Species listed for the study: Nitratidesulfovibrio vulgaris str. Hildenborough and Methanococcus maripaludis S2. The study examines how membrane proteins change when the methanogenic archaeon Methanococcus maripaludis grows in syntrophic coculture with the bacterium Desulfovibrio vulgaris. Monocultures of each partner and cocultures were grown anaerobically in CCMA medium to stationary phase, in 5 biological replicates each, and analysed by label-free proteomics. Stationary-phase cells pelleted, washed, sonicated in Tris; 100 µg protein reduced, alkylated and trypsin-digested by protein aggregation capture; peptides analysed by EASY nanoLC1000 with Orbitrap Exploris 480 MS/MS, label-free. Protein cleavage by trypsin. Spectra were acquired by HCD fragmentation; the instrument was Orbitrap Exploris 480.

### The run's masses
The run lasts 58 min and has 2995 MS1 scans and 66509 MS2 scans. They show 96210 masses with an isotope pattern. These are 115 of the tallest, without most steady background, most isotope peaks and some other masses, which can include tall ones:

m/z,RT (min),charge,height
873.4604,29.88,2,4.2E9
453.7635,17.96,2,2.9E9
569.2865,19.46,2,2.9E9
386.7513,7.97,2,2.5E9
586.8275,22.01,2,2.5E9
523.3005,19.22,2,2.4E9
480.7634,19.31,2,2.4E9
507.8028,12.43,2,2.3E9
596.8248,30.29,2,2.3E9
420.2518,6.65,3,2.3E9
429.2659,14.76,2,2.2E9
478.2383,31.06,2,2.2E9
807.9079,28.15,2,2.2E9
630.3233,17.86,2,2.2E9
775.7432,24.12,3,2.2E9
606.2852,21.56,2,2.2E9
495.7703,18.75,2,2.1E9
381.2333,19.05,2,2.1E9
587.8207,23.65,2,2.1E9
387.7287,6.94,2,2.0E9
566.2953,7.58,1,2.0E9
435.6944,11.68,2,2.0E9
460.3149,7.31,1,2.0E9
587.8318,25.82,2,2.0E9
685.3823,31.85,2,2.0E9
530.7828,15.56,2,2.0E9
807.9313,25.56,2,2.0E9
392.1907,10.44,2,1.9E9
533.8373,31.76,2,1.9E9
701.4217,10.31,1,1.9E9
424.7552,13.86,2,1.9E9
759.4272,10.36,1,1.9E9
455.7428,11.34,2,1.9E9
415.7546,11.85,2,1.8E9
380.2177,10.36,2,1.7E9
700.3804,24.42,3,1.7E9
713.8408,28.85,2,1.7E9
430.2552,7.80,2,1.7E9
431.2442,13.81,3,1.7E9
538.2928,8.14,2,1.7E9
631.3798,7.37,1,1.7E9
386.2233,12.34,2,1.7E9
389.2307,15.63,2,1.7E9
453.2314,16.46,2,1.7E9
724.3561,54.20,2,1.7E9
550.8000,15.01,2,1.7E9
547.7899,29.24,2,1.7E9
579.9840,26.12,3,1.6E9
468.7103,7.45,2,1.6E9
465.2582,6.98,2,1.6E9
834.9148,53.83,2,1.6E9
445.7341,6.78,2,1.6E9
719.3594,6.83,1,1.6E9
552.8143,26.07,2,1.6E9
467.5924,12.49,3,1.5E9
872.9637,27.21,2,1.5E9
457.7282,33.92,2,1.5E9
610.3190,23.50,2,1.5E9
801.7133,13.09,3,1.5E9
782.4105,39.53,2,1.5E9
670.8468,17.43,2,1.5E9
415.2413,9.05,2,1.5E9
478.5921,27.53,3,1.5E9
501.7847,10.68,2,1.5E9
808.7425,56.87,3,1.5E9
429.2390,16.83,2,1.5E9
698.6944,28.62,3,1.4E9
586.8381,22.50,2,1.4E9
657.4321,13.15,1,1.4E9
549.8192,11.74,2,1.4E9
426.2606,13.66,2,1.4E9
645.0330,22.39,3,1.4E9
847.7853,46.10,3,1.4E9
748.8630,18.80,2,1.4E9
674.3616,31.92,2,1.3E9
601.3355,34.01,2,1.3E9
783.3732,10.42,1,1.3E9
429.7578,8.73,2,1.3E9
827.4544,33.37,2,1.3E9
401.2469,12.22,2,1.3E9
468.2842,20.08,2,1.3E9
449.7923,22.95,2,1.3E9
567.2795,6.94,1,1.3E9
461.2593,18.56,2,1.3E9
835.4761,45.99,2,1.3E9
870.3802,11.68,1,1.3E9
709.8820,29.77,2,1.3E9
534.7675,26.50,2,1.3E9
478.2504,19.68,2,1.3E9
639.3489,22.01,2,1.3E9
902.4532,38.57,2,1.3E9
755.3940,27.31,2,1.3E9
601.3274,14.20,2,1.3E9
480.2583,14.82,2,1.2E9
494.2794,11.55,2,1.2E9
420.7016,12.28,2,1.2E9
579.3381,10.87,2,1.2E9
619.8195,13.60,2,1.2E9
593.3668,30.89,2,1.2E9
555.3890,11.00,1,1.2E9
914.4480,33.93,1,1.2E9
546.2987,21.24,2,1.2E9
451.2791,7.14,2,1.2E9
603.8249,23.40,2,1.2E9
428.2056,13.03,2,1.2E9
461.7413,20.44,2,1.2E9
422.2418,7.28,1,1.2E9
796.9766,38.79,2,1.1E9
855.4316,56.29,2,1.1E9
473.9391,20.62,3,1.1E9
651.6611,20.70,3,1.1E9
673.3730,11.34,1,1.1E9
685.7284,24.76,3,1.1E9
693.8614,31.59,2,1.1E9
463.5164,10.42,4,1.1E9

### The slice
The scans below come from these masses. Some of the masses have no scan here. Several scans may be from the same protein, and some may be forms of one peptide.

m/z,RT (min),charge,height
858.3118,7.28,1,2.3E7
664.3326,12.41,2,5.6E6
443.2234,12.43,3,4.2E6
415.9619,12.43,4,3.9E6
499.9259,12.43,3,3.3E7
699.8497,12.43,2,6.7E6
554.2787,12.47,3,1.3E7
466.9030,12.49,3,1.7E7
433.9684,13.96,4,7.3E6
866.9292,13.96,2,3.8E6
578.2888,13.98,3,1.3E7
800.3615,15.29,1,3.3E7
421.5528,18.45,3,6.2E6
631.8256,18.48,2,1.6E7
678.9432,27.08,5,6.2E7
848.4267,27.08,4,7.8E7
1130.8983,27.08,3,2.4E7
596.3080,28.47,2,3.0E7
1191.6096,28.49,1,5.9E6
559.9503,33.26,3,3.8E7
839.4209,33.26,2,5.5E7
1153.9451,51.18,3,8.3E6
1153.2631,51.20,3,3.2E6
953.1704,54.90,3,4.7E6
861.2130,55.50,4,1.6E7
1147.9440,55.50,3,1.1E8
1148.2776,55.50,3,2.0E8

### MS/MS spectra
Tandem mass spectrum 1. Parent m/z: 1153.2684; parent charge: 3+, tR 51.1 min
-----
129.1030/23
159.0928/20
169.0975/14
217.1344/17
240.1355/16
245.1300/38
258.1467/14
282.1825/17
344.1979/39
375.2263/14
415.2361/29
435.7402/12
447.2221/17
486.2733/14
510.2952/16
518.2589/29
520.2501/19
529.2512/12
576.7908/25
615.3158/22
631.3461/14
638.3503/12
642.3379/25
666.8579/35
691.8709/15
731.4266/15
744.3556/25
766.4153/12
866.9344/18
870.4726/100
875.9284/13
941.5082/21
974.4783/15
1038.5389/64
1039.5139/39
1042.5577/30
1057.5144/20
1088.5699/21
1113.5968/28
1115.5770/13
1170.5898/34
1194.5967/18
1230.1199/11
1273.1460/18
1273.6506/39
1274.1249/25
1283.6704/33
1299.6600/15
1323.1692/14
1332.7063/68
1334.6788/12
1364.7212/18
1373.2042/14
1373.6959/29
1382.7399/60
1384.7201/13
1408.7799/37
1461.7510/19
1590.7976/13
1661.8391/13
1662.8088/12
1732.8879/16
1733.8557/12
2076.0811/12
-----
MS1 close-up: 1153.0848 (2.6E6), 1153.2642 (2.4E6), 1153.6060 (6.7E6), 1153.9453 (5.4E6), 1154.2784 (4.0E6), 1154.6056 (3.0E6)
Identified fragments: y3+ +VEK at 375.23 | y6+ +KEV at 731.43 | y9+ +DEI at 1088.57 | y11+ +PF at 1332.71 | y11++ at 666.86 | y12+ +E at 1461.75 | y13+ +E at 1590.80 | y14+ +A at 1661.84 | y15+ +A at 1732.89 | y15++ at 866.93 | y18+ +PFV at 2076.08 | y18++ at 1038.54 | b2+ +AP at 169.10 | b3+ +I at 282.18 | b5+ +LD at 510.30 | b7+ +GA at 638.35 | b8+ +Q at 766.42 | b11+ +M(+15.99)GS at 1057.51 | b12+ +L at 1170.59 | b13+ +L at 1283.67 | b14+ +V at 1382.74 | y1-H2O+ at 129.10 | y2-H2O+ at 258.15 | b14-H2O+ at 1364.72 | int(VPF) at 344.20 | int(PFVA) at 415.24 | int(PFVAA) at 486.27 | int(PFVAAE) at 615.32
Putative peptide: APILDGAQM(+15.99)GSLLVPFVAAEEPFDEIKEVVEK (confidence 98%)
Protein: Sulfite reductase, dissimilatory-type subunit alpha (dsvA, P45574, Nitratidesulfovibrio vulgaris)

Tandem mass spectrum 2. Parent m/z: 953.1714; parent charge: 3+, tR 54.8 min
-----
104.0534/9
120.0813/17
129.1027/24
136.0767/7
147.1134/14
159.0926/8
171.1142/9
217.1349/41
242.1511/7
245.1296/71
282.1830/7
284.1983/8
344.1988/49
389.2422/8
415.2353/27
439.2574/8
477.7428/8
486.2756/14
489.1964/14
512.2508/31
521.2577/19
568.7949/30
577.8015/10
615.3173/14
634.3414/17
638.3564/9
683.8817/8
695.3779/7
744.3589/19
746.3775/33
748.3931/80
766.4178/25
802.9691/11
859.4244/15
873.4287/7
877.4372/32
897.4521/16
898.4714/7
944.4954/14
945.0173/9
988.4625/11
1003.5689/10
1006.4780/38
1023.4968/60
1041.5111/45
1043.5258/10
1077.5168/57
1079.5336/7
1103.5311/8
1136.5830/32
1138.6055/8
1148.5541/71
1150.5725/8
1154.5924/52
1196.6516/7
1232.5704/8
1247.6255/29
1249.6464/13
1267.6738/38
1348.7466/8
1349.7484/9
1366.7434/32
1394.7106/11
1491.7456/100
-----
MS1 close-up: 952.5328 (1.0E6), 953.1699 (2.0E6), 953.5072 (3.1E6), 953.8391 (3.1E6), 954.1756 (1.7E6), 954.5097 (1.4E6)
Compared with scan 1, the neutral mass is about 600.29 Da lighter. Recurring here: scan 1's b3+, b7+ and b8+.
Identified fragments: y1+ +K at 147.11 | y3+ +EI at 389.24 | y6+ +PFD at 748.39 | y7+ +E at 877.44 | y8+ +E at 1006.48 | y9+ +A at 1077.52 | y10+ +A at 1148.55 | y11+ +V at 1247.63 | y13+ +PF at 1491.75 | y13++ at 746.38 | b3+ +API at 282.18 | b7+ at 638.36 | b8+ +Q at 766.42 | b9+ +M at 897.45 | b11+ +GS at 1041.51 | b12+ +L at 1154.59 | b13+ +L at 1267.67 | b14+ +V at 1366.74 | y1-H2O+ at 129.10 | y7-H2O+ at 859.42 | y8-H2O+ at 988.46 | b11-H2O+ at 1023.50 | b12-H2O+ at 1136.58 | b14-H2O+ at 1348.75 | int(VA) at 171.11 | int(PF-CO) at 217.13 | int(VAA) at 242.15 | int(PF) at 245.13 | int(VPF) at 344.20 | int(PFVA) at 415.24 | int(PILD) at 439.26 | int(PFVAA) at 486.28 | int(PFVAAE) at 615.32 | imm(M) at 104.05 | imm(F) at 120.08 | b14-H2O+ isotope at 1349.75
Putative peptide: APILDGAQMGSLLVPFVAAEEPFDEIK (confidence 98%)
Protein: Sulfite reductase, dissimilatory-type subunit alpha (dsvA, P45574, Nitratidesulfovibrio vulgaris)

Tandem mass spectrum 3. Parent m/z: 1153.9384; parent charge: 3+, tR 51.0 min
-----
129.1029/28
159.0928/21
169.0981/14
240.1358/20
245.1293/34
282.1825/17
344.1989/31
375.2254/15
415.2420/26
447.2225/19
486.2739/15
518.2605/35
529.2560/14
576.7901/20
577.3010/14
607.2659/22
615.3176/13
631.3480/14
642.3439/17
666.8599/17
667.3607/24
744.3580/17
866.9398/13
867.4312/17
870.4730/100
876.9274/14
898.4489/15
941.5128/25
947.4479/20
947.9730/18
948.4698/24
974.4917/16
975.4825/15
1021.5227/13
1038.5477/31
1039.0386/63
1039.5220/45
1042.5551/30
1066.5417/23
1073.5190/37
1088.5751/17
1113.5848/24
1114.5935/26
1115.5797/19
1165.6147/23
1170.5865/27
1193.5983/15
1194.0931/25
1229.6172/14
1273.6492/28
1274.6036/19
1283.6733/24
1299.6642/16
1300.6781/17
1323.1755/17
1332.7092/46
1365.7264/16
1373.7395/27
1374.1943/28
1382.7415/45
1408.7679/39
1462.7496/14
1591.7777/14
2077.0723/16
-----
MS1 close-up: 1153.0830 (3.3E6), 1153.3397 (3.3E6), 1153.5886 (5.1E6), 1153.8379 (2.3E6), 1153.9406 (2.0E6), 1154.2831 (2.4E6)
Identified fragments: y3+ +VEK at 375.23 | y11+ at 1332.71 | y11++ at 666.86 | y15++ at 866.94 | b2+ +AP at 169.10 | b3+ +I at 282.18 | b12+ at 1170.59 | b13+ +L at 1283.67 | b14+ +V at 1382.74 | y1-H2O+ at 129.10 | b14-NH3+ at 1365.73 | y11++ isotope at 667.36
Putative peptide: APILDGAQM(+15.99)GSLLVPFVAAEEPFDEIKEVVEK at M+2 (confidence 90%)
Protein: Sulfite reductase, dissimilatory-type subunit alpha (dsvA, P45574, Nitratidesulfovibrio vulgaris)

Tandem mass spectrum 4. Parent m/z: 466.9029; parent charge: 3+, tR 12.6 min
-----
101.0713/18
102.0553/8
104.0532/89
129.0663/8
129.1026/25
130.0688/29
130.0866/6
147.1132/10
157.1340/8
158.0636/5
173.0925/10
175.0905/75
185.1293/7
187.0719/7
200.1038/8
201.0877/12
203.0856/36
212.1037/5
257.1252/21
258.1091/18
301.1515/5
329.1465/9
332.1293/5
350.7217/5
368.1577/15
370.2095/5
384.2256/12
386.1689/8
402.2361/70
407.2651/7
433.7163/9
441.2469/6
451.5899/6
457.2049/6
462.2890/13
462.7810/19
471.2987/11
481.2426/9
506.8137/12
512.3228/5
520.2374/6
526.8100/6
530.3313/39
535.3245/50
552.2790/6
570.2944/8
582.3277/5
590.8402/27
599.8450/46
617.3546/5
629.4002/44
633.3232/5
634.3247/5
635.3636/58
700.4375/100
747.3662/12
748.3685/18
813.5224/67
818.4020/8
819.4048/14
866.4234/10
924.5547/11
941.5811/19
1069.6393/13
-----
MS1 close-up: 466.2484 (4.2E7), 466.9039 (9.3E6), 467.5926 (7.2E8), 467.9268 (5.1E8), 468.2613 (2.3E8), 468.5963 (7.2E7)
Identified fragments: nothing assigned
Putative peptide: unassigned

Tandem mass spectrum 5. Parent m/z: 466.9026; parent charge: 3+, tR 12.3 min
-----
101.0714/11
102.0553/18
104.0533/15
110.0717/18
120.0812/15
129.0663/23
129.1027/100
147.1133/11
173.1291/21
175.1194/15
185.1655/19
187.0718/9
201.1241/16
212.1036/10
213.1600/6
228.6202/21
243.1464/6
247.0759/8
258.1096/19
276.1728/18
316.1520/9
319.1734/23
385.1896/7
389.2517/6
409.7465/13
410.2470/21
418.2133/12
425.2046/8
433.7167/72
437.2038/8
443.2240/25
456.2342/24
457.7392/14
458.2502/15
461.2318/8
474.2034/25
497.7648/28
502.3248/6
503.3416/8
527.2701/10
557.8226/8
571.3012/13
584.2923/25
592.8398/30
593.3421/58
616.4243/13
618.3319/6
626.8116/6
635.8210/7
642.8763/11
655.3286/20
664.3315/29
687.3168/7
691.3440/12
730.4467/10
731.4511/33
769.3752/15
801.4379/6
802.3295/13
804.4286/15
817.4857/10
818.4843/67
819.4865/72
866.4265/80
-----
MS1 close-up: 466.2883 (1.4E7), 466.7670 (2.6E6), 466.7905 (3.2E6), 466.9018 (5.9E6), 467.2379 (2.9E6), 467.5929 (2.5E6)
Identified fragments: y1+ +R at 175.12 | y3+ +SG at 319.17 | y4+ +H at 456.23 | y4++ at 228.62 | y5+ +A at 527.27 | y6+ +G at 584.29 | y7+ +A at 655.33 | y8+ +N at 769.38 | y8++ at 385.19 | y9+ +P at 866.43 | y9++ at 433.72 | y10++ +K at 497.76 | y11++ +F at 571.30 | y12++ +E at 635.82 | y13++ +G at 664.33 | y13+++ at 443.22 | b2+ +AG at 129.07 | b3+ +E at 258.11 | y9-NH3++ at 425.20 | y12-H2O++ at 626.81 | a2+ at 101.07 | parent-NH3+++ at 461.23 | imm(E) at 102.06 | imm(H) at 110.07 | imm(F) at 120.08
Putative peptide: AGEFKPNAGAHSGR (confidence 99%)
Protein: Sulfite reductase, dissimilatory-type subunit alpha (dsvA, P45574, Nitratidesulfovibrio vulgaris)

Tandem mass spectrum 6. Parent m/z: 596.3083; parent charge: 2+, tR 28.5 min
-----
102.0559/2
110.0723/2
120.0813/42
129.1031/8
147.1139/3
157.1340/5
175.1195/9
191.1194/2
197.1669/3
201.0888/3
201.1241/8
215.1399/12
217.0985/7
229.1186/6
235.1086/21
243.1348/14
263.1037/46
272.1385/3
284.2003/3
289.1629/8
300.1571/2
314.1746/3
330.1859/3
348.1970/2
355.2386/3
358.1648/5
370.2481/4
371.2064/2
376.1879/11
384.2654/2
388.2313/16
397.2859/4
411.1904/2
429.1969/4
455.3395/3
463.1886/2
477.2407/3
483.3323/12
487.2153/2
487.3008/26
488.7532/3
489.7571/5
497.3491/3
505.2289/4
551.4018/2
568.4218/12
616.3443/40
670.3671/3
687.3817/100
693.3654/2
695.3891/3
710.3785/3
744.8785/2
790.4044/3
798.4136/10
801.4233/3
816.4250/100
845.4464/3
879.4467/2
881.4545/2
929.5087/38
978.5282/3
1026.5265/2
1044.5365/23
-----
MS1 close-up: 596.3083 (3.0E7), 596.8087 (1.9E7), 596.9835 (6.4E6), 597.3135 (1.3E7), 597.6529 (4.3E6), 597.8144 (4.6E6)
Identified fragments: y1+ +R at 175.12 | y2+ +N at 289.16 | y3+ +V at 388.23 | y4+ +V at 487.30 | y5+ +E at 616.34 | y6+ +A at 687.38 | y7+ +E at 816.43 | y8+ +I at 929.51 | y9+ +D at 1044.54 | b2+ +FD at 263.10 | b3+ +I at 376.19 | b4+ +E at 505.23 | y2-NH3+ at 272.14 | y3-NH3+ at 371.21 | y7-H2O+ at 798.41 | y9-H2O+ at 1026.53 | b4-H2O+ at 487.22 | a2+ at 235.11 | a3+ at 348.20 | int(EA) at 201.09 | int(DI-CO) at 201.12 | int(IE-CO) at 215.14 | int(DI) at 229.12 | int(IE) at 243.13 | int(AEV) at 300.16 | int(IEA) at 314.17 | int(DIE) at 358.16 | int(DIEA) at 429.20 | imm(E) at 102.06 | imm(F) at 120.08
Putative peptide: FDIEAEVVNR (confidence 99%)
Protein: Sulfite reductase, dissimilatory-type subunit alpha (dsvA, P45574, Nitratidesulfovibrio vulgaris)

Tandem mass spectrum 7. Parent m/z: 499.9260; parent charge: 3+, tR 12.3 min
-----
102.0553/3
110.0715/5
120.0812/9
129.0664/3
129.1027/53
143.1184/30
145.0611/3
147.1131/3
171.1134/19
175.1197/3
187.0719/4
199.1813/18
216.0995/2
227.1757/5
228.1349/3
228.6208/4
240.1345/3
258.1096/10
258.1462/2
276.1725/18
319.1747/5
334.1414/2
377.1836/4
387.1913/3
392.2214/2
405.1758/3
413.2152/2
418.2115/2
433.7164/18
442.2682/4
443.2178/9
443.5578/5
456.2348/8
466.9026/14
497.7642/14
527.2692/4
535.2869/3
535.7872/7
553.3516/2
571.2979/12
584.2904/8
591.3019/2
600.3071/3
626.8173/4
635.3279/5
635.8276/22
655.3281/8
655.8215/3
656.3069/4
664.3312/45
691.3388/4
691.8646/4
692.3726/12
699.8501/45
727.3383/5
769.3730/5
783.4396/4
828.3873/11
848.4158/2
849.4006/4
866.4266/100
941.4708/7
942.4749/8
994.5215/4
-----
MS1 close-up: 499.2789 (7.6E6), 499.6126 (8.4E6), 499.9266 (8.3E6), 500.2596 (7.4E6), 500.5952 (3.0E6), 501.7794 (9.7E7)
Against scan 5, the neutral mass is about 99.07 Da heavier. The peaks in common include that scan's y6+, y7+, y8+, y9+, y9++, y10++, y11++ and y13++. Moved by the same mass: that scan's b2+ to 228.13 (b3+ here).
Identified fragments: y1+ +R at 175.12 | y3+ +SG at 319.17 | y4+ +H at 456.23 | y4++ at 228.62 | y5+ +A at 527.27 | y6+ +G at 584.29 | y7+ +A at 655.33 | y8+ +N at 769.37 | y9+ +P at 866.43 | y9++ at 433.72 | y10+ +K at 994.52 | y10++ at 497.76 | y11++ +F at 571.30 | y13++ +GE at 664.33 | y14++ +A at 699.85 | y14+++ at 466.90 | b2+ +VA at 171.11 | b3+ +G at 228.13 | y9-H2O+ at 848.42 | y9-NH3+ at 849.40 | y12-H2O++ at 626.82 | y13-NH3++ at 655.82 | y14-NH3++ at 691.34 | b8-H2O++ at 413.22 | a2+ at 143.12 | int(AG) at 129.07 | int(SG) at 145.06 | int(GE) at 187.07 | int(AGE) at 258.11 | int(FK) at 276.17 | int(GEF) at 334.14 | int(AGEF) at 405.18 | imm(E) at 102.06 | imm(H) at 110.07 | imm(F) at 120.08
Putative peptide: VAGEFKPNAGAHSGR (confidence 99%)
Protein: Sulfite reductase, dissimilatory-type subunit alpha (dsvA, P45574, Nitratidesulfovibrio vulgaris)

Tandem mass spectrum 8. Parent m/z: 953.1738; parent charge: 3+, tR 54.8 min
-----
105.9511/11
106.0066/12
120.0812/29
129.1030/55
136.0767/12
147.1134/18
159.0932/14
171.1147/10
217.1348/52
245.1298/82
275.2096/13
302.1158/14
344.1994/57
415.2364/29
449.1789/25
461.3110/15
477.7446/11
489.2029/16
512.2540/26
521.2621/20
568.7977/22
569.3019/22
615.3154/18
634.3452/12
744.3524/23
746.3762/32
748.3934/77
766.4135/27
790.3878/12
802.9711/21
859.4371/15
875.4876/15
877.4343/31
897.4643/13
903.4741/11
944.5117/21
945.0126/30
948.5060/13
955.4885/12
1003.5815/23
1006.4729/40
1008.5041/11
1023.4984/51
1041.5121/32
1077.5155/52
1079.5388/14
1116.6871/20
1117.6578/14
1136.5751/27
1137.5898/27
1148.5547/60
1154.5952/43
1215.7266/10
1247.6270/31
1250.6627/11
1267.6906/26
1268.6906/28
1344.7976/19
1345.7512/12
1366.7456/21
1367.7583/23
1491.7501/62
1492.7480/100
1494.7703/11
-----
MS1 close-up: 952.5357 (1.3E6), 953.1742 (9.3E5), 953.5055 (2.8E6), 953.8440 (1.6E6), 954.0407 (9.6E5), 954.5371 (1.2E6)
Same precursor as scan 2 and at about the same time. Shared peaks include that scan's y6+, y7+, y8+, y9+, y10+, y11+, y13+ and y13++.
Identified fragments: y1+ +K at 147.11 | y6+ at 748.39 | y7+ +E at 877.43 | y8+ +E at 1006.47 | y9+ +A at 1077.52 | y10+ +A at 1148.55 | y11+ +V at 1247.63 | y13+ +PF at 1491.75 | y13++ at 746.38 | b8+ at 766.41 | b9+ +M at 897.46 | b11+ +GS at 1041.51 | b12+ +L at 1154.60 | b13+ +L at 1267.69 | b14+ +V at 1366.75 | y1-H2O+ at 129.10 | y7-H2O+ at 859.44 | y11-H2O++ at 615.32 | y21-NH3++ at 1137.59 | b11-H2O+ at 1023.50 | b12-H2O+ at 1136.58 | b13-NH3+ at 1250.66 | int(VA) at 171.11 | int(PF-CO) at 217.13 | int(PF) at 245.13 | int(VPF) at 344.20 | int(PFVA) at 415.24 | int(EPFD) at 489.20 | imm(F) at 120.08 | b13+ isotope at 1268.69 | b14+ isotope at 1367.76 | y13+ isotope at 1492.75
Putative peptide: APILDGAQMGSLLVPFVAAEEPFDEIK (confidence 90%)
Protein: Sulfite reductase, dissimilatory-type subunit alpha (dsvA, P45574, Nitratidesulfovibrio vulgaris)
Looks chimeric with: WDFIEVLKDALDSVKK (2+), giving y2+ at 275.21 | b2+ at 302.12 | y4+ at 461.31 | b6+ at 790.39 | y8+ at 875.49 | y9+ at 1003.58

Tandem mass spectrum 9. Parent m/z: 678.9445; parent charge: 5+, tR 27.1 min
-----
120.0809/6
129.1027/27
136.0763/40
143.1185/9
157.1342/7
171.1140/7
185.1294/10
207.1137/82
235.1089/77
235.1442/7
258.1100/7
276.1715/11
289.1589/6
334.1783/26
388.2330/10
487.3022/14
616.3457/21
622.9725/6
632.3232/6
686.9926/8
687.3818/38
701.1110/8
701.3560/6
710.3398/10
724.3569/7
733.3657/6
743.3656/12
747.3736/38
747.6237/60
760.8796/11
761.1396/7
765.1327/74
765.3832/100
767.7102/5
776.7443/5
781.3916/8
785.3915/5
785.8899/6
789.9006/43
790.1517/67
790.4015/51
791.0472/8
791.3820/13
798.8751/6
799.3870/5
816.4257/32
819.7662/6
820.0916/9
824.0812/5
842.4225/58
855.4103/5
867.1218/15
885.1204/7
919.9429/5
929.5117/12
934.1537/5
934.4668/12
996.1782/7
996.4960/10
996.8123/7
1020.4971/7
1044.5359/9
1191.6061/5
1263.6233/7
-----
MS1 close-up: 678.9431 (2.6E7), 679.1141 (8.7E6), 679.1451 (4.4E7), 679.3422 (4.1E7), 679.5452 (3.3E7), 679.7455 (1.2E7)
Relative to scan 6, the neutral mass is about 2199.08 Da heavier. Shared peaks include scan 6's y3+, y4+, y5+, y6+, y7+, y8+ and y9+.
Identified fragments: y3+ +VNR at 388.23 | y4+ +V at 487.30 | y5+ +E at 616.35 | y6+ +A at 687.38 | y7+ +E at 816.43 | y8+ +I at 929.51 | y9+ +D at 1044.54 | y10+ +F at 1191.61 | y23+++ at 842.42 | y24+++ +K at 885.12 | b2+ +AY at 235.11 | b3+ +V at 334.18 | a2+ at 207.11 | int(AGE) at 258.11 | imm(F) at 120.08 | imm(Y) at 136.08
Putative peptide: AYVAGEFKPNAGAHSGRDWGKFDIEAEVVNR (confidence 90%)
Protein: Sulfite reductase, dissimilatory-type subunit alpha (dsvA, P45574, Nitratidesulfovibrio vulgaris)

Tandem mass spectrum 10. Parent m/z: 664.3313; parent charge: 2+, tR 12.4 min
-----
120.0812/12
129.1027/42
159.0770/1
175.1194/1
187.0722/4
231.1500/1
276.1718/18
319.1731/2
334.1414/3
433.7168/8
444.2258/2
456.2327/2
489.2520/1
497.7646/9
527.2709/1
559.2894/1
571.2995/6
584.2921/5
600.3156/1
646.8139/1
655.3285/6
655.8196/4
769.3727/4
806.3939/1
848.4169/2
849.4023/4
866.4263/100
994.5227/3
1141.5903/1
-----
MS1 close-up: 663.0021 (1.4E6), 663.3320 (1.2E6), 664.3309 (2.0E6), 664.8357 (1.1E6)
Against scan 5, the neutral mass is about 71.04 Da lighter. Recurring here: scan 5's y5+, y6+, y7+, y8+, y9+, y9++, y10++ and y11++. Moved by the same mass: scan 5's b3+ to 187.07 (b2+ here).
Identified fragments: y1+ +R at 175.12 | y3+ +SG at 319.17 | y4+ +H at 456.23 | y5+ +A at 527.27 | y6+ +G at 584.29 | y7+ +A at 655.33 | y8+ +N at 769.37 | y9+ +P at 866.43 | y9++ at 433.72 | y10+ +K at 994.52 | y10++ at 497.76 | y11+ +F at 1141.59 | y11++ at 571.30 | b2+ +GE at 187.07 | b3+ +F at 334.14 | b5+ +KP at 559.29 | y9-H2O+ at 848.42 | y9-NH3+ at 849.40 | y10-NH3++ at 489.25 | b4-H2O+ at 444.23 | a2+ at 159.08 | parent-NH3++ at 655.82 | int(FK) at 276.17 | imm(F) at 120.08
Putative peptide: GEFKPNAGAHSGR (confidence 99%)
Protein: Sulfite reductase, dissimilatory-type subunit alpha (dsvA, P45574, Nitratidesulfovibrio vulgaris)

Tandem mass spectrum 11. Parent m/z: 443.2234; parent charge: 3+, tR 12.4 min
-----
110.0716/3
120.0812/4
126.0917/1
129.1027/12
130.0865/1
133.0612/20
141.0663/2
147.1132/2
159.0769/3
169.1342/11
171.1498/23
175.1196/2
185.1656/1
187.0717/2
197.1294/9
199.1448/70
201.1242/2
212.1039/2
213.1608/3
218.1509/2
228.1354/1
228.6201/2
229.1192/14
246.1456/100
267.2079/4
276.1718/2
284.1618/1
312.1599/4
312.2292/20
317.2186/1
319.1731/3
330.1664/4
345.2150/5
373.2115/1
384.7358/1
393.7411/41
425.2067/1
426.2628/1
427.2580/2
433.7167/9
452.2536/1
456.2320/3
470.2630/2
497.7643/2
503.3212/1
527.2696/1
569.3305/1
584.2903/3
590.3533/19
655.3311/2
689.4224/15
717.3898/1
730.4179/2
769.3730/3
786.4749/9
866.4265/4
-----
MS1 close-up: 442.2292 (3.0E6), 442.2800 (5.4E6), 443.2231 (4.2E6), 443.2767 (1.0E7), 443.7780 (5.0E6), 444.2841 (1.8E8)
The same neutral mass as scan 10, at another charge and at about the same time. Recurring here: scan 10's y4+, y5+, y6+, y7+, y8+, y9+, y9++ and y10++.
Identified fragments: y1+ +R at 175.12 | y3+ +SG at 319.17 | y4+ +H at 456.23 | y4++ at 228.62 | y5+ +A at 527.27 | y6+ +G at 584.29 | y7+ +A at 655.33 | y8+ +N at 769.37 | y9+ +P at 866.43 | y9++ at 433.72 | y10++ +K at 497.76 | b2+ +GE at 187.07 | y9-NH3++ at 425.21 | a2+ at 159.08 | imm(H) at 110.07 | imm(F) at 120.08
Putative peptide: GEFKPNAGAHSGR (confidence 90%)
Protein: Sulfite reductase, dissimilatory-type subunit alpha (dsvA, P45574, Nitratidesulfovibrio vulgaris)

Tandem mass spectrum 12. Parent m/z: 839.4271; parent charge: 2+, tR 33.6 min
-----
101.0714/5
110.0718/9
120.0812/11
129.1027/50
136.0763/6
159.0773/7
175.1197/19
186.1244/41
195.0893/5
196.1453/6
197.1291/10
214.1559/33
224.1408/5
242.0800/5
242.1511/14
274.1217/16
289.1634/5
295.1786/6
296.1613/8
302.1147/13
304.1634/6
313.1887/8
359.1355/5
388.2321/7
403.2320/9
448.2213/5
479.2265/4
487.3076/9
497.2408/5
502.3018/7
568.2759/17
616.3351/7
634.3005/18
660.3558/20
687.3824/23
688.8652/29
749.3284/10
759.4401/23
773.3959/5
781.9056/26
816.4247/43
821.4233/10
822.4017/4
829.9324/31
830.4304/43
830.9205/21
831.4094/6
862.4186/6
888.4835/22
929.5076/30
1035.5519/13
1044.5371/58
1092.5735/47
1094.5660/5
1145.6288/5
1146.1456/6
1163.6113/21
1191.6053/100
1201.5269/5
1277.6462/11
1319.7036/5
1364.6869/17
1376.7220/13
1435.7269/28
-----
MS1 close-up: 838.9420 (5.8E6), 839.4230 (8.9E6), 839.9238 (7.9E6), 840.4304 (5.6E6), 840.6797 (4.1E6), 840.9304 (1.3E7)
Compared with scan 6, this peptide measures about 486.24 Da heavier. Recurring here: that scan's y1+, y2+, y3+, y6+, y7+, y8+ and y9+. Moved by the same mass: that scan's b2+ to 749.33 (b6+ here), b3+ to 862.42 (b7+ here).
Identified fragments: y1+ +R at 175.12 | y2+ +N at 289.16 | y3+ +V at 388.23 | y6+ +AEV at 687.38 | y7+ +E at 816.42 | y8+ +I at 929.51 | y9+ +D at 1044.54 | y10+ +F at 1191.61 | y11+ +K at 1319.70 | y11++ at 660.36 | y12+ +G at 1376.72 | y12++ at 688.87 | y13++ +W at 781.91 | b2+ +DW at 302.11 | b3+ +G at 359.14 | b5+ +KF at 634.30 | b6+ +D at 749.33 | b7+ +I at 862.42 | y13-NH3++ at 773.40 | a2+ at 274.12 | int(GK) at 186.12 | int(GKFD) at 448.22 | imm(F) at 120.08
Putative peptide: DWGKFDIEAEVVNR (confidence 90%)
Protein: Sulfite reductase, dissimilatory-type subunit alpha (dsvA, P45574, Nitratidesulfovibrio vulgaris)
Looks chimeric with: QIASNAGFEGSIVVER (2+), giving b2+ at 242.15 | y2+ at 304.16 | b3+ at 313.19 | y3+ at 403.23 | y4+ at 502.30 | y7+ at 759.44 | y8+ at 888.48 | y9+ at 1035.55 | y10+ at 1092.57 | y11+ at 1163.61 | y12+ at 1277.65 | y13+ at 1364.69 | y14+ at 1435.73

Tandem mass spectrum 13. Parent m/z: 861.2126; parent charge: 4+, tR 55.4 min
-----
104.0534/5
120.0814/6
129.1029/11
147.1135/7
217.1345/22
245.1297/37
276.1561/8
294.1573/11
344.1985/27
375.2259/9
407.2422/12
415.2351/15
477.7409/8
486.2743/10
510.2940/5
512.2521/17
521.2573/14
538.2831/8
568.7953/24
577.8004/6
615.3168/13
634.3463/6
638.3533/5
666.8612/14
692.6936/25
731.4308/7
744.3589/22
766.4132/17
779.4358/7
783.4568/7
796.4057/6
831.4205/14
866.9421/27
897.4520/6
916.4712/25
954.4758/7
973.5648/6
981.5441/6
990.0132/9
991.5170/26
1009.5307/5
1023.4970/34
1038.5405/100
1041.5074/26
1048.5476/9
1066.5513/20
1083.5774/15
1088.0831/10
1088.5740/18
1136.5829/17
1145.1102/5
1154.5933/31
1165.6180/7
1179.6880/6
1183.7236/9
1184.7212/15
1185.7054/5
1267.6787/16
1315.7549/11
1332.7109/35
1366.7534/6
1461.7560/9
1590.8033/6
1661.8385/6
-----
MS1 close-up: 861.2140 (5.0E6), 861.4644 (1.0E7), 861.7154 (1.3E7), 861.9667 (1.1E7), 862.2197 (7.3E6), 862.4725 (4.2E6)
Compared with scan 1, this peptide measures about 15.96 Da lighter. Recurring here: scan 1's y6+, y11+, y11++, y12+, y13+, y14+, y15++ and y18++. Shifted by that mass: that scan's b14+ to 1366.75.
Identified fragments: y1+ +K at 147.11 | y2+ +E at 276.16 | y3+ +V at 375.23 | y6+ +KEV at 731.43 | y8+ +EI at 973.56 | y11+ +PFD at 1332.71 | y11++ at 666.86 | y12+ +E at 1461.76 | y13+ +E at 1590.80 | y14+ +A at 1661.84 | y14++ at 831.42 | y15++ +A at 866.94 | y16++ +V at 916.47 | y17++ +F at 990.01 | y18++ +P at 1038.54 | y18+++ at 692.69 | y19++ +V at 1088.08 | b5+ at 510.29 | b7+ +GA at 638.35 | b8+ +Q at 766.41 | b9+ +M at 897.45 | b10+ +G at 954.48 | b11+ +S at 1041.51 | b12+ +L at 1154.59 | b13+ +L at 1267.68 | b14+ +V at 1366.75 | y1-H2O+ at 129.10 | b11-H2O+ at 1023.50 | b12-H2O+ at 1136.58 | int(PF-CO) at 217.13 | int(PF) at 245.13 | int(VPF) at 344.20 | int(PFVA) at 415.24 | int(PFVAA) at 486.27 | int(PFVAAE) at 615.32 | imm(M) at 104.05 | imm(F) at 120.08
Putative peptide: APILDGAQMGSLLVPFVAAEEPFDEIKEVVEK (confidence 90%); or PAILDGAQMGSLLVPFVAAEEPFDEIKEVVEK (confidence 10%)
The peaks leave doubt about the order of one residue pair.
Protein: Sulfite reductase, dissimilatory-type subunit alpha (dsvA, P45574, Nitratidesulfovibrio vulgaris)
Looks chimeric with: IPLLGQEMVVVKLDTDDDLAIVGTEAYEGVIK (4+), giving y7+ at 779.44 | b9+ at 981.54 | y9+ at 1009.53 | y10+ at 1066.55 | y11+ at 1165.62 | b11+ at 1179.69

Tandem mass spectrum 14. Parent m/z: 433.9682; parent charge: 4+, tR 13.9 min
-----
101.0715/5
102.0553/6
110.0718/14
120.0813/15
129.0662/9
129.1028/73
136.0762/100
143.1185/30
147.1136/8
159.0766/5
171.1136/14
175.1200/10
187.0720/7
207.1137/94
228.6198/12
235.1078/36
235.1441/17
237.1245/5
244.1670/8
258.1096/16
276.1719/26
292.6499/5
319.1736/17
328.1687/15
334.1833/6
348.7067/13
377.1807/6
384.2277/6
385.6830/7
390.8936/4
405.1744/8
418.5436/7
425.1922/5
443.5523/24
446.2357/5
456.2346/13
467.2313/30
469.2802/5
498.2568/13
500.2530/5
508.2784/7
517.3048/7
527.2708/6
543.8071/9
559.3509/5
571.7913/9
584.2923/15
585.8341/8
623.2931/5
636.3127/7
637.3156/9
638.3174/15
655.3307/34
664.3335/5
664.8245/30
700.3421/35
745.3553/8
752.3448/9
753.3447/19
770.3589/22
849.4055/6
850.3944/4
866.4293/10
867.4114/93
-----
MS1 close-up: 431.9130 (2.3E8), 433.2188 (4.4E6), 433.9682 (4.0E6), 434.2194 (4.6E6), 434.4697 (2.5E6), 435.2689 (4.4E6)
Compared with scan 7, this peptide measures about 235.09 Da heavier. Shared peaks include that scan's y1+, y3+, y4+, y4++, y5+, y6+ and y7+.
Identified fragments: y1+ +R at 175.12 | y3+ +SG at 319.17 | y4+ +H at 456.23 | y4++ at 228.62 | y5+ +A at 527.27 | y6+ +G at 584.29 | y6++ at 292.65 | y7+ +A at 655.33 | y7++ at 328.17 | y8+ +N(+0.98) at 770.36 | y8++ at 385.68 | y9+ +P at 867.41 | y10++ +K at 498.26 | y11++ +F at 571.79 | y12++ +E at 636.31 | y13++ +G at 664.82 | y13+++ at 443.55 | y14++ +A at 700.34 | y14+++ at 467.23 | y15+++ +V at 500.25 | b2+ +AY at 235.11 | y7-H2O+ at 637.32 | y8-H2O+ at 752.34 | a2+ at 207.11 | int(AG-CO) at 101.07 | int(AG) at 129.07 | int(VA-CO) at 143.12 | int(GE-CO) at 159.08 | int(VA) at 171.11 | int(GE) at 187.07 | int(AGE) at 258.11 | int(FK) at 276.17 | imm(E) at 102.06 | imm(H) at 110.07 | imm(F) at 120.08 | imm(Y) at 136.08
Putative peptide: AYVAGEFKPN(+0.98)AGAHSGR (confidence 99%)
Protein: Sulfite reductase, dissimilatory-type subunit alpha (dsvA, P45574, Nitratidesulfovibrio vulgaris)

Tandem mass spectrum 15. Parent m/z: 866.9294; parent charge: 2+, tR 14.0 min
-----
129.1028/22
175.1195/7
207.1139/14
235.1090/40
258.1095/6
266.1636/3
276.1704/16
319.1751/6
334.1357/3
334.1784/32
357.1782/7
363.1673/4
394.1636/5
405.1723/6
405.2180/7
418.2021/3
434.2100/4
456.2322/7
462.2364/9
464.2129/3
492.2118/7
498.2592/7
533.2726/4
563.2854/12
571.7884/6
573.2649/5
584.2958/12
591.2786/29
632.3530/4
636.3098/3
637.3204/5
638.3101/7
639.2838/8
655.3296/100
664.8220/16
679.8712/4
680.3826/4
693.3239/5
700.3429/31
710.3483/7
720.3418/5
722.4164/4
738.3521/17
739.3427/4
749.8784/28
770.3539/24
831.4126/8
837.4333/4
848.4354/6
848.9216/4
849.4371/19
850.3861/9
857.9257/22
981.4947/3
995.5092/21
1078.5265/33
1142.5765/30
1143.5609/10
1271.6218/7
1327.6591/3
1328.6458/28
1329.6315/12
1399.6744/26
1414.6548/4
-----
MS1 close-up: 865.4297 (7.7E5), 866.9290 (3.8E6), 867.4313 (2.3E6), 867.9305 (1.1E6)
The same neutral mass as scan 14, in a different charge state and at about the same time. Shared peaks include that scan's y6+, y7+, y8+, y10++, y11++, y12++, y13++ and y14++.
Identified fragments: y1+ +R at 175.12 | y3+ +SG at 319.18 | y4+ +H at 456.23 | y6+ +GA at 584.30 | y7+ +A at 655.33 | y8+ +N(+0.98) at 770.35 | y9++ +P at 434.21 | y10+ +K at 995.51 | y10++ at 498.26 | y11+ +F at 1142.58 | y11++ at 571.79 | y12+ +E at 1271.62 | y12++ at 636.31 | y13+ +G at 1328.65 | y13++ at 664.82 | y14+ +A at 1399.67 | y14++ at 700.34 | y15++ +V at 749.88 | y16++ +Y at 831.41 | b2+ +AY at 235.11 | b3+ +V at 334.18 | b4+ +A at 405.22 | b5+ +G at 462.24 | b6+ +E at 591.28 | b7+ +F at 738.35 | b10+ +KPN(+0.98) at 1078.53 | y7-H2O+ at 637.32 | y7-NH3+ at 638.31 | y9-NH3+ at 850.39 | y11-NH3++ at 563.29 | b6-H2O+ at 573.26 | b7-H2O+ at 720.34 | b8-H2O+ at 848.44 | a2+ at 207.11 | parent-H2O++ at 857.93 | int(AGE) at 258.11 | int(FK) at 276.17 | int(VAGE) at 357.18
Putative peptide: AYVAGEFKPN(+0.98)AGAHSGR (confidence 99%)
Protein: Sulfite reductase, dissimilatory-type subunit alpha (dsvA, P45574, Nitratidesulfovibrio vulgaris)

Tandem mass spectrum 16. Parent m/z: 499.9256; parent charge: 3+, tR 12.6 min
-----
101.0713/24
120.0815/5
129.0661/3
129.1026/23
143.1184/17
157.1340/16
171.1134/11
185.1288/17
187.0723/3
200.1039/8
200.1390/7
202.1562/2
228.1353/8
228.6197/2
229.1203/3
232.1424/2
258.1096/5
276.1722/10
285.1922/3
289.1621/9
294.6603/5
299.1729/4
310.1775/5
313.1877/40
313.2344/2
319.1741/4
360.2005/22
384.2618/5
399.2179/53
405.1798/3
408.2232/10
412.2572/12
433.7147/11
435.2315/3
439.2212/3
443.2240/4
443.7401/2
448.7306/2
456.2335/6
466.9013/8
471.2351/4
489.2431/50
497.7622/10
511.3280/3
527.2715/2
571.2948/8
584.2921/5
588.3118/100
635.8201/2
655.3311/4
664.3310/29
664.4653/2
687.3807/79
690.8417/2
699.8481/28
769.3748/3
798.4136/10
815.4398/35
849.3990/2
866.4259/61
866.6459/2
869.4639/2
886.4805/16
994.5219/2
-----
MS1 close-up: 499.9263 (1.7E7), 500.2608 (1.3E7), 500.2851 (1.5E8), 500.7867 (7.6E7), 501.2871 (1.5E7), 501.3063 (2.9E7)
The same precursor as scan 7 and at about the same time. Shared peaks include that scan's y9+, y9++, y10+, y10++, y11++, y13++, y14++ and y14+++.
Identified fragments: y2+ +GR at 232.14 | y3+ +S at 319.17 | y4+ +H at 456.23 | y4++ at 228.62 | y5+ +A at 527.27 | y6+ +G at 584.29 | y7+ +A at 655.33 | y8+ +N at 769.37 | y9+ +P at 866.43 | y9++ at 433.71 | y10+ +K at 994.52 | y10++ at 497.76 | y11++ +F at 571.29 | y12++ +E at 635.82 | y13++ +G at 664.33 | y13+++ at 443.22 | y14++ +A at 699.85 | y14+++ at 466.90 | b2+ +VA at 171.11 | b3+ +G at 228.14 | y9-NH3+ at 849.40 | y14-H2O++ at 690.84 | b9-H2O++ at 448.73 | a2+ at 143.12 | a3+ at 200.14 | int(AGA) at 200.10 | int(AGE) at 258.11 | int(AGEF) at 405.18 | imm(F) at 120.08
Putative peptide: VAGEFKPNAGAHSGR (confidence 99%)
Protein: Sulfite reductase, dissimilatory-type subunit alpha (dsvA, P45574, Nitratidesulfovibrio vulgaris)

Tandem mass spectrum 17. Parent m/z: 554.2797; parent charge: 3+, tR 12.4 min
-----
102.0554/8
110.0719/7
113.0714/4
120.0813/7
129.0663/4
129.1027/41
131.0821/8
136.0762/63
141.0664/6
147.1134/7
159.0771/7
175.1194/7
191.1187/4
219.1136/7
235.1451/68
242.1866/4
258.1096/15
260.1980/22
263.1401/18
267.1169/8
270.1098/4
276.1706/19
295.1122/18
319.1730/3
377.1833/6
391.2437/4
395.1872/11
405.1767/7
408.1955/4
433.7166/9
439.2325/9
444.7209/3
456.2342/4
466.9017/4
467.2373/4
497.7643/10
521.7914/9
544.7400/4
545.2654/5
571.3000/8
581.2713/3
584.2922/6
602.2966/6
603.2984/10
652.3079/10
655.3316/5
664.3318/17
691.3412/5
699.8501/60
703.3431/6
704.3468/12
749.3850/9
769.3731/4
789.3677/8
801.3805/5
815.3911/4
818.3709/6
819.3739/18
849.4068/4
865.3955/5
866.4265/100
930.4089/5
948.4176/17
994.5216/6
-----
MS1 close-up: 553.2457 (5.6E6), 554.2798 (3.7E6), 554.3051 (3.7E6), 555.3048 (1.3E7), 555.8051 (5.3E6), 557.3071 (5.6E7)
Compared with scan 7, this peptide measures about 163.06 Da heavier. Recurring here: scan 7's y9+, y9++, y10+, y10++, y11++, y13++, y14++ and y14+++.
Identified fragments: y1+ +R at 175.12 | y3+ +SG at 319.17 | y4+ +H at 456.23 | y6+ +GA at 584.29 | y7+ +A at 655.33 | y8+ +N at 769.37 | y9+ +P at 866.43 | y9++ at 433.72 | y10+ +K at 994.52 | y10++ at 497.76 | y11++ +F at 571.30 | y13++ +GE at 664.33 | y14++ +A at 699.85 | y14+++ at 466.90 | y15++ +V at 749.39 | b2+ +YV at 263.14 | b12++ at 603.30 | y9-NH3+ at 849.41 | y14-NH3++ at 691.34 | a2+ at 235.15 | int(AG) at 129.07 | int(AGE) at 258.11 | int(FK) at 276.17 | int(AGEF) at 405.18 | imm(E) at 102.06 | imm(H) at 110.07 | imm(F) at 120.08 | imm(Y) at 136.08 | y14+++ isotope at 467.24
Putative peptide: YVAGEFKPNAGAHSGR (confidence 99%)
Protein: Sulfite reductase, dissimilatory-type subunit alpha (dsvA, P45574, Nitratidesulfovibrio vulgaris)

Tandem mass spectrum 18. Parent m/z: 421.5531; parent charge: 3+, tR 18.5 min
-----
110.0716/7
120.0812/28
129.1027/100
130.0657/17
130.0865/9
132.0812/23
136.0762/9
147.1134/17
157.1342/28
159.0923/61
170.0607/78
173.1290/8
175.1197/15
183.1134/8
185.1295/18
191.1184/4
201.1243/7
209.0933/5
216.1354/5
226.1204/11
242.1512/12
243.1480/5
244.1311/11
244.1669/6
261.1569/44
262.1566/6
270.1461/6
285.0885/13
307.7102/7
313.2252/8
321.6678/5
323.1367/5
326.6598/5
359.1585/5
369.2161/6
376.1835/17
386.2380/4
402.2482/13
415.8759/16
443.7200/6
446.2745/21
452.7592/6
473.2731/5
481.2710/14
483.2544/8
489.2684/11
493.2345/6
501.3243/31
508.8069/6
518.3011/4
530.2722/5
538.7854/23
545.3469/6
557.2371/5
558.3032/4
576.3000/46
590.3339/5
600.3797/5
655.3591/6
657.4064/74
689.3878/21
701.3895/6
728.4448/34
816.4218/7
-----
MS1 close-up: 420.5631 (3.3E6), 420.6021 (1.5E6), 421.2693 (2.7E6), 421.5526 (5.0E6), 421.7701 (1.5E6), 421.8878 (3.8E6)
Identified fragments: y1+ +K at 147.11 | y2+ +N at 261.16 | y3+ +D at 376.18 | y4+ +I at 489.27 | y5+ +S at 576.30 | y6+ +L at 689.39 | y8++ +SK at 452.76 | y9++ +G at 481.27 | y10++ +D at 538.79 | y1-H2O+ at 129.10 | y1-NH3+ at 130.09 | y2-H2O+ at 243.15 | y2-NH3+ at 244.13 | y3-NH3+ at 359.16 | y10-NH3++ at 530.27 | b5-NH3+ at 557.24 | b9-NH3++ at 493.23 | parent-NH3+++ at 415.88 | int(GSKL) at 386.24 | imm(W) at 159.09
Putative peptide: WDGSKLSIDNK (confidence 99%)
Protein: Sulfite reductase, dissimilatory-type subunit alpha (dsvA, P45574, Nitratidesulfovibrio vulgaris)

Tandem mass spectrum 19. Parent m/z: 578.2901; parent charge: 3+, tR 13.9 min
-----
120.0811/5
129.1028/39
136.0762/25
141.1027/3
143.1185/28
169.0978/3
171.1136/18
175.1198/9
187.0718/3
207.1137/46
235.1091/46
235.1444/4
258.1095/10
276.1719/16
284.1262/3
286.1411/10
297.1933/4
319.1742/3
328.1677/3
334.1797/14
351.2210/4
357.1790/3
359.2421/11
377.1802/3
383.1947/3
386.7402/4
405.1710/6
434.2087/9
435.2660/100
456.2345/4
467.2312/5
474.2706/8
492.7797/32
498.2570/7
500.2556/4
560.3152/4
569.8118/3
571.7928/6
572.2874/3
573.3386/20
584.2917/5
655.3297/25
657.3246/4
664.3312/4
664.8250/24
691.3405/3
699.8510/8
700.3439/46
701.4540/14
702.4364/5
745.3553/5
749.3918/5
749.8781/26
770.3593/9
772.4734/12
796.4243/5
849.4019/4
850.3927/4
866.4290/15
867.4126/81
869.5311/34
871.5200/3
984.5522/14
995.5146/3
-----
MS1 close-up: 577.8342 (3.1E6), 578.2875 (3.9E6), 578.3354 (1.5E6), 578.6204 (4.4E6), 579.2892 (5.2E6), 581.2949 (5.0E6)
The same neutral mass as scan 15, at another charge and at about the same time. Shared peaks include scan 15's y8+, y9++, y10+, y10++, y11++, y13++, y14++ and y15++.
Identified fragments: y1+ +R at 175.12 | y3+ +SG at 319.17 | y4+ +H at 456.23 | y6+ +GA at 584.29 | y7+ +A at 655.33 | y7++ at 328.17 | y8+ +N(+0.98) at 770.36 | y9+ +P at 867.41 | y9++ at 434.21 | y10+ +K at 995.51 | y10++ at 498.26 | y11++ +F at 571.79 | y13++ +GE at 664.83 | y14++ +A at 700.34 | y14+++ at 467.23 | y15++ +V at 749.88 | y15+++ at 500.26 | b2+ +AY at 235.11 | b3+ +V at 334.18 | y9-H2O+ at 849.40 | y9-NH3+ at 850.39 | y14-H2O++ at 691.34 | a2+ at 207.11 | parent-H2O+++ at 572.29 | int(VA-CO) at 143.12 | int(VA) at 171.11 | int(GE) at 187.07 | int(AGE) at 258.11 | int(FK) at 276.17 | int(PN(+0.98)A) at 284.13 | int(VAGE) at 357.18 | imm(F) at 120.08 | imm(Y) at 136.08
Putative peptide: AYVAGEFKPN(+0.98)AGAHSGR (confidence 99%)
Protein: Sulfite reductase, dissimilatory-type subunit alpha (dsvA, P45574, Nitratidesulfovibrio vulgaris)

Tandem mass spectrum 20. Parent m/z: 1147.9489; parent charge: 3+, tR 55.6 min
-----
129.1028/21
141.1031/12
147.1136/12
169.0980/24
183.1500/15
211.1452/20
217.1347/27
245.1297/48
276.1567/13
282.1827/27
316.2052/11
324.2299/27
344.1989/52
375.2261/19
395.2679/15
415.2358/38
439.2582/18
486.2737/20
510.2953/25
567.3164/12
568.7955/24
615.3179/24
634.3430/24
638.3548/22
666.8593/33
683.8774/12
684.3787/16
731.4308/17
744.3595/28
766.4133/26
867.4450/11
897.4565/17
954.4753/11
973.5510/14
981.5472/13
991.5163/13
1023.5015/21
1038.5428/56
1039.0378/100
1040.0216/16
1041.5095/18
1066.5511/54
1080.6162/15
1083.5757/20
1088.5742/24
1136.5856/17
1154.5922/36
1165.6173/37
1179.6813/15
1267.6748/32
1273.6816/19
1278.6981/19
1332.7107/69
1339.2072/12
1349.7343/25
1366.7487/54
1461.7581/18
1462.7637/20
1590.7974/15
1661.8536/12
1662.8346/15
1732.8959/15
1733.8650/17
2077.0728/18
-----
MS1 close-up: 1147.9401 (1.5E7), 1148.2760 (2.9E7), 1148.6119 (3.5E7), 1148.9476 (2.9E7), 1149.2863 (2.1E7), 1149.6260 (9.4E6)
The same neutral mass as scan 13, at another charge and at about the same time. Recurring here: that scan's y2+, y3+, y6+, y11+, y11++, y12+, y13+ and y18++.
Identified fragments: y1+ +K at 147.11 | y2+ +E at 276.16 | y3+ +V at 375.23 | y6+ +KEV at 731.43 | y11+ at 1332.71 | y11++ at 666.86 | y12+ +E at 1461.76 | y13+ +E at 1590.80 | y18++ at 1038.54 | b2+ +AP at 169.10 | b3+ +I at 282.18 | b4+ +L at 395.27 | b5+ +D at 510.30 | b6+ +G at 567.32 | b7+ +A at 638.35 | b8+ +Q at 766.41 | b9+ +M at 897.46 | b10+ +G at 954.48 | b11+ +S at 1041.51 | b12+ +L at 1154.59 | b13+ +L at 1267.67 | b14+ +V at 1366.75 | y1-H2O+ at 129.10 | b11-H2O+ at 1023.50 | b12-H2O+ at 1136.59 | a2+ at 141.10 | int(PF-CO) at 217.13 | int(PF) at 245.13 | int(VPF) at 344.20 | int(PFVA) at 415.24 | int(PILD) at 439.26 | int(PFVAA) at 486.27 | int(PFVAAE) at 615.32 | y18++ isotope at 1039.04 | y12+ isotope at 1462.76
Putative peptide: APILDGAQMGSLLVPFVAAEEPFDEIKEVVEK (confidence 70%); or PAILDGAQMGSLLVPFVAAEEPFDEIKEVVEK (confidence 15%)
The peaks leave doubt about the order of one residue pair.
Protein: Sulfite reductase, dissimilatory-type subunit alpha (dsvA, P45574, Nitratidesulfovibrio vulgaris), if the peptide is right
Looks chimeric with: IPLLGQEMVVVKLDTDDDLAIVGTEAYEGVIK (3+), giving b2+ at 211.15 | b3+ at 324.23 | b9+ at 981.55 | y10+ at 1066.55 | b10+ at 1080.62 | y11+ at 1165.62 | b11+ at 1179.68 | y12+ at 1278.70 | y13+ at 1349.73

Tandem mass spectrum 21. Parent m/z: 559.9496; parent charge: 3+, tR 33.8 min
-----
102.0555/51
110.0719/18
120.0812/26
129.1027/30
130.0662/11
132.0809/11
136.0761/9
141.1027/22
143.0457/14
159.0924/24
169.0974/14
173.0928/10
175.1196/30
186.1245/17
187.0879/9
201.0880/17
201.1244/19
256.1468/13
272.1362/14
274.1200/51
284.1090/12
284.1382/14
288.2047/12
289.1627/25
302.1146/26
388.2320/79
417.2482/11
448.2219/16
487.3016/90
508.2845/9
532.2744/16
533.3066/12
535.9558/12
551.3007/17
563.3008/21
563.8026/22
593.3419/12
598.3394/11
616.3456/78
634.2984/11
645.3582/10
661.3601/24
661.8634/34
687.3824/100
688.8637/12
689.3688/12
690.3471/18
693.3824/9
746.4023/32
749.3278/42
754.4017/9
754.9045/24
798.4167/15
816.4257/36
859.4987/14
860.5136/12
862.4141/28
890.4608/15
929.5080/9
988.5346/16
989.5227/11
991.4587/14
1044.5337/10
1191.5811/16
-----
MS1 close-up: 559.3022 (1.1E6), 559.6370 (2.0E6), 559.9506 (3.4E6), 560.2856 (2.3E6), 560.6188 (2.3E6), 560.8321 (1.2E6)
The same neutral mass as scan 12, in a different charge state and at about the same time. Recurring here: that scan's y1+, y2+, y3+, y6+, y7+, y8+, y9+ and y12++.
Identified fragments: y1+ +R at 175.12 | y2+ +N at 289.16 | y3+ +V at 388.23 | y4+ +V at 487.30 | y5+ +E at 616.35 | y6+ +A at 687.38 | y7+ +E at 816.43 | y8+ +I at 929.51 | y9+ +D at 1044.53 | y12++ +GKF at 688.86 | b2+ +DW at 302.11 | b5+ +GKF at 634.30 | b6+ +D at 749.33 | b7+ +I at 862.41 | b8+ +E at 991.46 | y2-NH3+ at 272.14 | y5-H2O+ at 598.34 | y7-H2O+ at 798.42 | a2+ at 274.12 | int(EA-CO) at 173.09 | int(GK) at 186.12 | int(EA) at 201.09 | int(GKFD) at 448.22 | imm(E) at 102.06 | imm(F) at 120.08 | imm(W) at 159.09 | y12++ isotope at 689.37
Putative peptide: DWGKFDIEAEVVNR (confidence 99%)
Protein: Sulfite reductase, dissimilatory-type subunit alpha (dsvA, P45574, Nitratidesulfovibrio vulgaris)

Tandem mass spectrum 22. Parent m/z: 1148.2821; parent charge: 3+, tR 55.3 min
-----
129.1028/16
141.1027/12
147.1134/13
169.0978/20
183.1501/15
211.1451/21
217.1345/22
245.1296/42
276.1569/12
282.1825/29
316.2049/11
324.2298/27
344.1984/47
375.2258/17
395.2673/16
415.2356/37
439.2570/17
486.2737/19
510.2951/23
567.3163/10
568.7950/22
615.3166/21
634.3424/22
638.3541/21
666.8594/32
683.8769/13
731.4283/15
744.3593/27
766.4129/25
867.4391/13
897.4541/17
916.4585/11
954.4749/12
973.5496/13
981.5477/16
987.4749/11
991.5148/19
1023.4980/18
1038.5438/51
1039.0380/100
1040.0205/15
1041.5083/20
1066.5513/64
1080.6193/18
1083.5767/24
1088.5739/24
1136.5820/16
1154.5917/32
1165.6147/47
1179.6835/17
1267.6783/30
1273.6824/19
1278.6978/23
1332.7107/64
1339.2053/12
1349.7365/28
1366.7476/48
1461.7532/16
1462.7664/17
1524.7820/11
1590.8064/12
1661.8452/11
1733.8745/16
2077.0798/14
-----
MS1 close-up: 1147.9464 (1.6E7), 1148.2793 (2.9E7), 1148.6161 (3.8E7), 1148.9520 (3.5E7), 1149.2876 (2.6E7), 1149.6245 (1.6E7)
Identified fragments: y1+ +K at 147.11 | y2+ +E at 276.16 | y3+ +V at 375.23 | y6+ +KEV at 731.43 | y11+ at 1332.71 | y11++ at 666.86 | y12+ +E at 1461.75 | y13+ +E at 1590.81 | y14+ +A at 1661.85 | y18++ at 1038.54 | b2+ +AP at 169.10 | b3+ +I at 282.18 | b4+ +L at 395.27 | b5+ +D at 510.30 | b6+ +G at 567.32 | b7+ +A at 638.35 | b8+ +Q at 766.41 | b9+ +M at 897.45 | b10+ +G at 954.47 | b11+ +S at 1041.51 | b12+ +L at 1154.59 | b13+ +L at 1267.68 | b14+ +V at 1366.75 | y1-H2O+ at 129.10 | b11-H2O+ at 1023.50 | b12-H2O+ at 1136.58 | a2+ at 141.10 | int(PI-CO) at 183.15 | int(PI) at 211.15 | int(PF-CO) at 217.13 | int(PF) at 245.13 | int(PIL) at 324.23 | int(VPF) at 344.20 | int(PFVA) at 415.24 | int(PILD) at 439.26 | int(PFVAA) at 486.27 | int(PFVAAE) at 615.32 | y18++ isotope at 1039.04 | y12+ isotope at 1462.77
Putative peptide: APILDGAQMGSLLVPFVAAEEPFDEIKEVVEK at M+1 (confidence 75%); or PAILDGAQMGSLLVPFVAAEEPFDEIKEVVEK at M+1 (confidence 25%)
The peaks leave doubt about the order of one residue pair.
Protein: Sulfite reductase, dissimilatory-type subunit alpha (dsvA, P45574, Nitratidesulfovibrio vulgaris), if the peptide is right

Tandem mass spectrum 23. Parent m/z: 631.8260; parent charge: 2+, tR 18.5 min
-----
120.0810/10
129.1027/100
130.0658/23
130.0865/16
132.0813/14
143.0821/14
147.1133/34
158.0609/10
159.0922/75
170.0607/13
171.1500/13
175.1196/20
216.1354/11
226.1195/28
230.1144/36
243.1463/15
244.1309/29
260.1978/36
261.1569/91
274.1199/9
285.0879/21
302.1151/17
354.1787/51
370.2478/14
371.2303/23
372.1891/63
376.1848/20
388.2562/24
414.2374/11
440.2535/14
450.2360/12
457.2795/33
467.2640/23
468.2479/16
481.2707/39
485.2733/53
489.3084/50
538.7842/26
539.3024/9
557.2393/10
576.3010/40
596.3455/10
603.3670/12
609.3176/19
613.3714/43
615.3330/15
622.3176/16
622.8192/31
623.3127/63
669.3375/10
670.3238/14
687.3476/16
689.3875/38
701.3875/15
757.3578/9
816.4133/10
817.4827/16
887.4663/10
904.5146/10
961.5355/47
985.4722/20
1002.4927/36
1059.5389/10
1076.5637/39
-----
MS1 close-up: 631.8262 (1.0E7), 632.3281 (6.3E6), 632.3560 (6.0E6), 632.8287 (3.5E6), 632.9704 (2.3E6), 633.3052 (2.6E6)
Same neutral mass as scan 18, at another charge and at about the same time. Recurring here: scan 18's y1+, y2+, y3+, y5+, y6+, y9++ and y10++.
Identified fragments: y1+ +K at 147.11 | y2+ +N at 261.16 | y3+ +D at 376.18 | y5+ +SI at 576.30 | y6+ +L at 689.39 | y7+ +K at 817.48 | y8+ +S at 904.51 | y9+ +G at 961.54 | y9++ at 481.27 | y10+ +D at 1076.56 | y10++ at 538.78 | b2+ +WD at 302.12 | b6+ at 687.35 | b8+ +SI at 887.47 | b9+ +D at 1002.49 | y1-H2O+ at 129.10 | y1-NH3+ at 130.09 | y2-H2O+ at 243.15 | y2-NH3+ at 244.13 | y10-NH3+ at 1059.54 | b5-NH3+ at 557.24 | b6-H2O+ at 669.34 | b6-NH3+ at 670.32 | b7-NH3+ at 757.36 | b9-NH3+ at 985.47 | a2+ at 274.12 | parent-H2O++ at 622.82 | parent-NH3++ at 623.31 | int(SK) at 216.14 | imm(W) at 159.09
Putative peptide: WDGSKLSIDNK (confidence 99%)
Protein: Sulfite reductase, dissimilatory-type subunit alpha (dsvA, P45574, Nitratidesulfovibrio vulgaris)

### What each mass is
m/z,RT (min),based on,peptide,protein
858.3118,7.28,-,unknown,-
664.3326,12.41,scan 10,GEFKPNAGAHSGR,dsvA
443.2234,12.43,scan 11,GEFKPNAGAHSGR,dsvA
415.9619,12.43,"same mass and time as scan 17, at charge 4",YVAGEFKPNAGAHSGR,dsvA
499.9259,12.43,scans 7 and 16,VAGEFKPNAGAHSGR,dsvA
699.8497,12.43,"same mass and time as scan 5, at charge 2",AGEFKPNAGAHSGR,dsvA
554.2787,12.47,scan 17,YVAGEFKPNAGAHSGR,dsvA
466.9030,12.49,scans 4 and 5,AGEFKPNAGAHSGR,dsvA
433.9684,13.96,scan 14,AYVAGEFKPN(+0.98)AGAHSGR,dsvA
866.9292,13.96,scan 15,AYVAGEFKPN(+0.98)AGAHSGR,dsvA
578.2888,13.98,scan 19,AYVAGEFKPN(+0.98)AGAHSGR,dsvA
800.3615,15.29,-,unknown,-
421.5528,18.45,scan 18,WDGSKLSIDNK,dsvA
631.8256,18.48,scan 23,WDGSKLSIDNK,dsvA
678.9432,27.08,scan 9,AYVAGEFKPNAGAHSGRDWGKFDIEAEVVNR,dsvA
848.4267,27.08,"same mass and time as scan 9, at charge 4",AYVAGEFKPNAGAHSGRDWGKFDIEAEVVNR,dsvA
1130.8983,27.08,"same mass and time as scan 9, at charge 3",AYVAGEFKPNAGAHSGRDWGKFDIEAEVVNR,dsvA
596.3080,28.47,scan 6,FDIEAEVVNR,dsvA
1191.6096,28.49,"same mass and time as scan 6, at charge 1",FDIEAEVVNR,dsvA
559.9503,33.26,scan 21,DWGKFDIEAEVVNR,dsvA
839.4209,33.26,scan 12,DWGKFDIEAEVVNR,dsvA
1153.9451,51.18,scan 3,APILDGAQM(+15.99)GSLLVPFVAAEEPFDEIKEVVEK at M+2,dsvA
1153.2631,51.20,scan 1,APILDGAQM(+15.99)GSLLVPFVAAEEPFDEIKEVVEK,dsvA
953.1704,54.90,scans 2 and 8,APILDGAQMGSLLVPFVAAEEPFDEIK,dsvA
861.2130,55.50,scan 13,APILDGAQMGSLLVPFVAAEEPFDEIKEVVEK,dsvA
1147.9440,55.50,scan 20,APILDGAQMGSLLVPFVAAEEPFDEIKEVVEK (uncertain),"dsvA, if the peptide is right"
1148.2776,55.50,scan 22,APILDGAQMGSLLVPFVAAEEPFDEIKEVVEK at M+1 (uncertain),"dsvA, if the peptide is right"

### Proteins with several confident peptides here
- Scans 1, 2, 3, 5, 6, 7, 8, 9, 10, 11, 12, 13, 14, 15, 16, 17, 18, 19, 21 and 23: 11 peptides of Sulfite reductase, dissimilatory-type subunit alpha (dsvA, P45574, Nitratidesulfovibrio vulgaris). These scans cover residues 253-283, 291-301 and 333-364 of its 437 residues. Scans 20 and 22 may belong here too.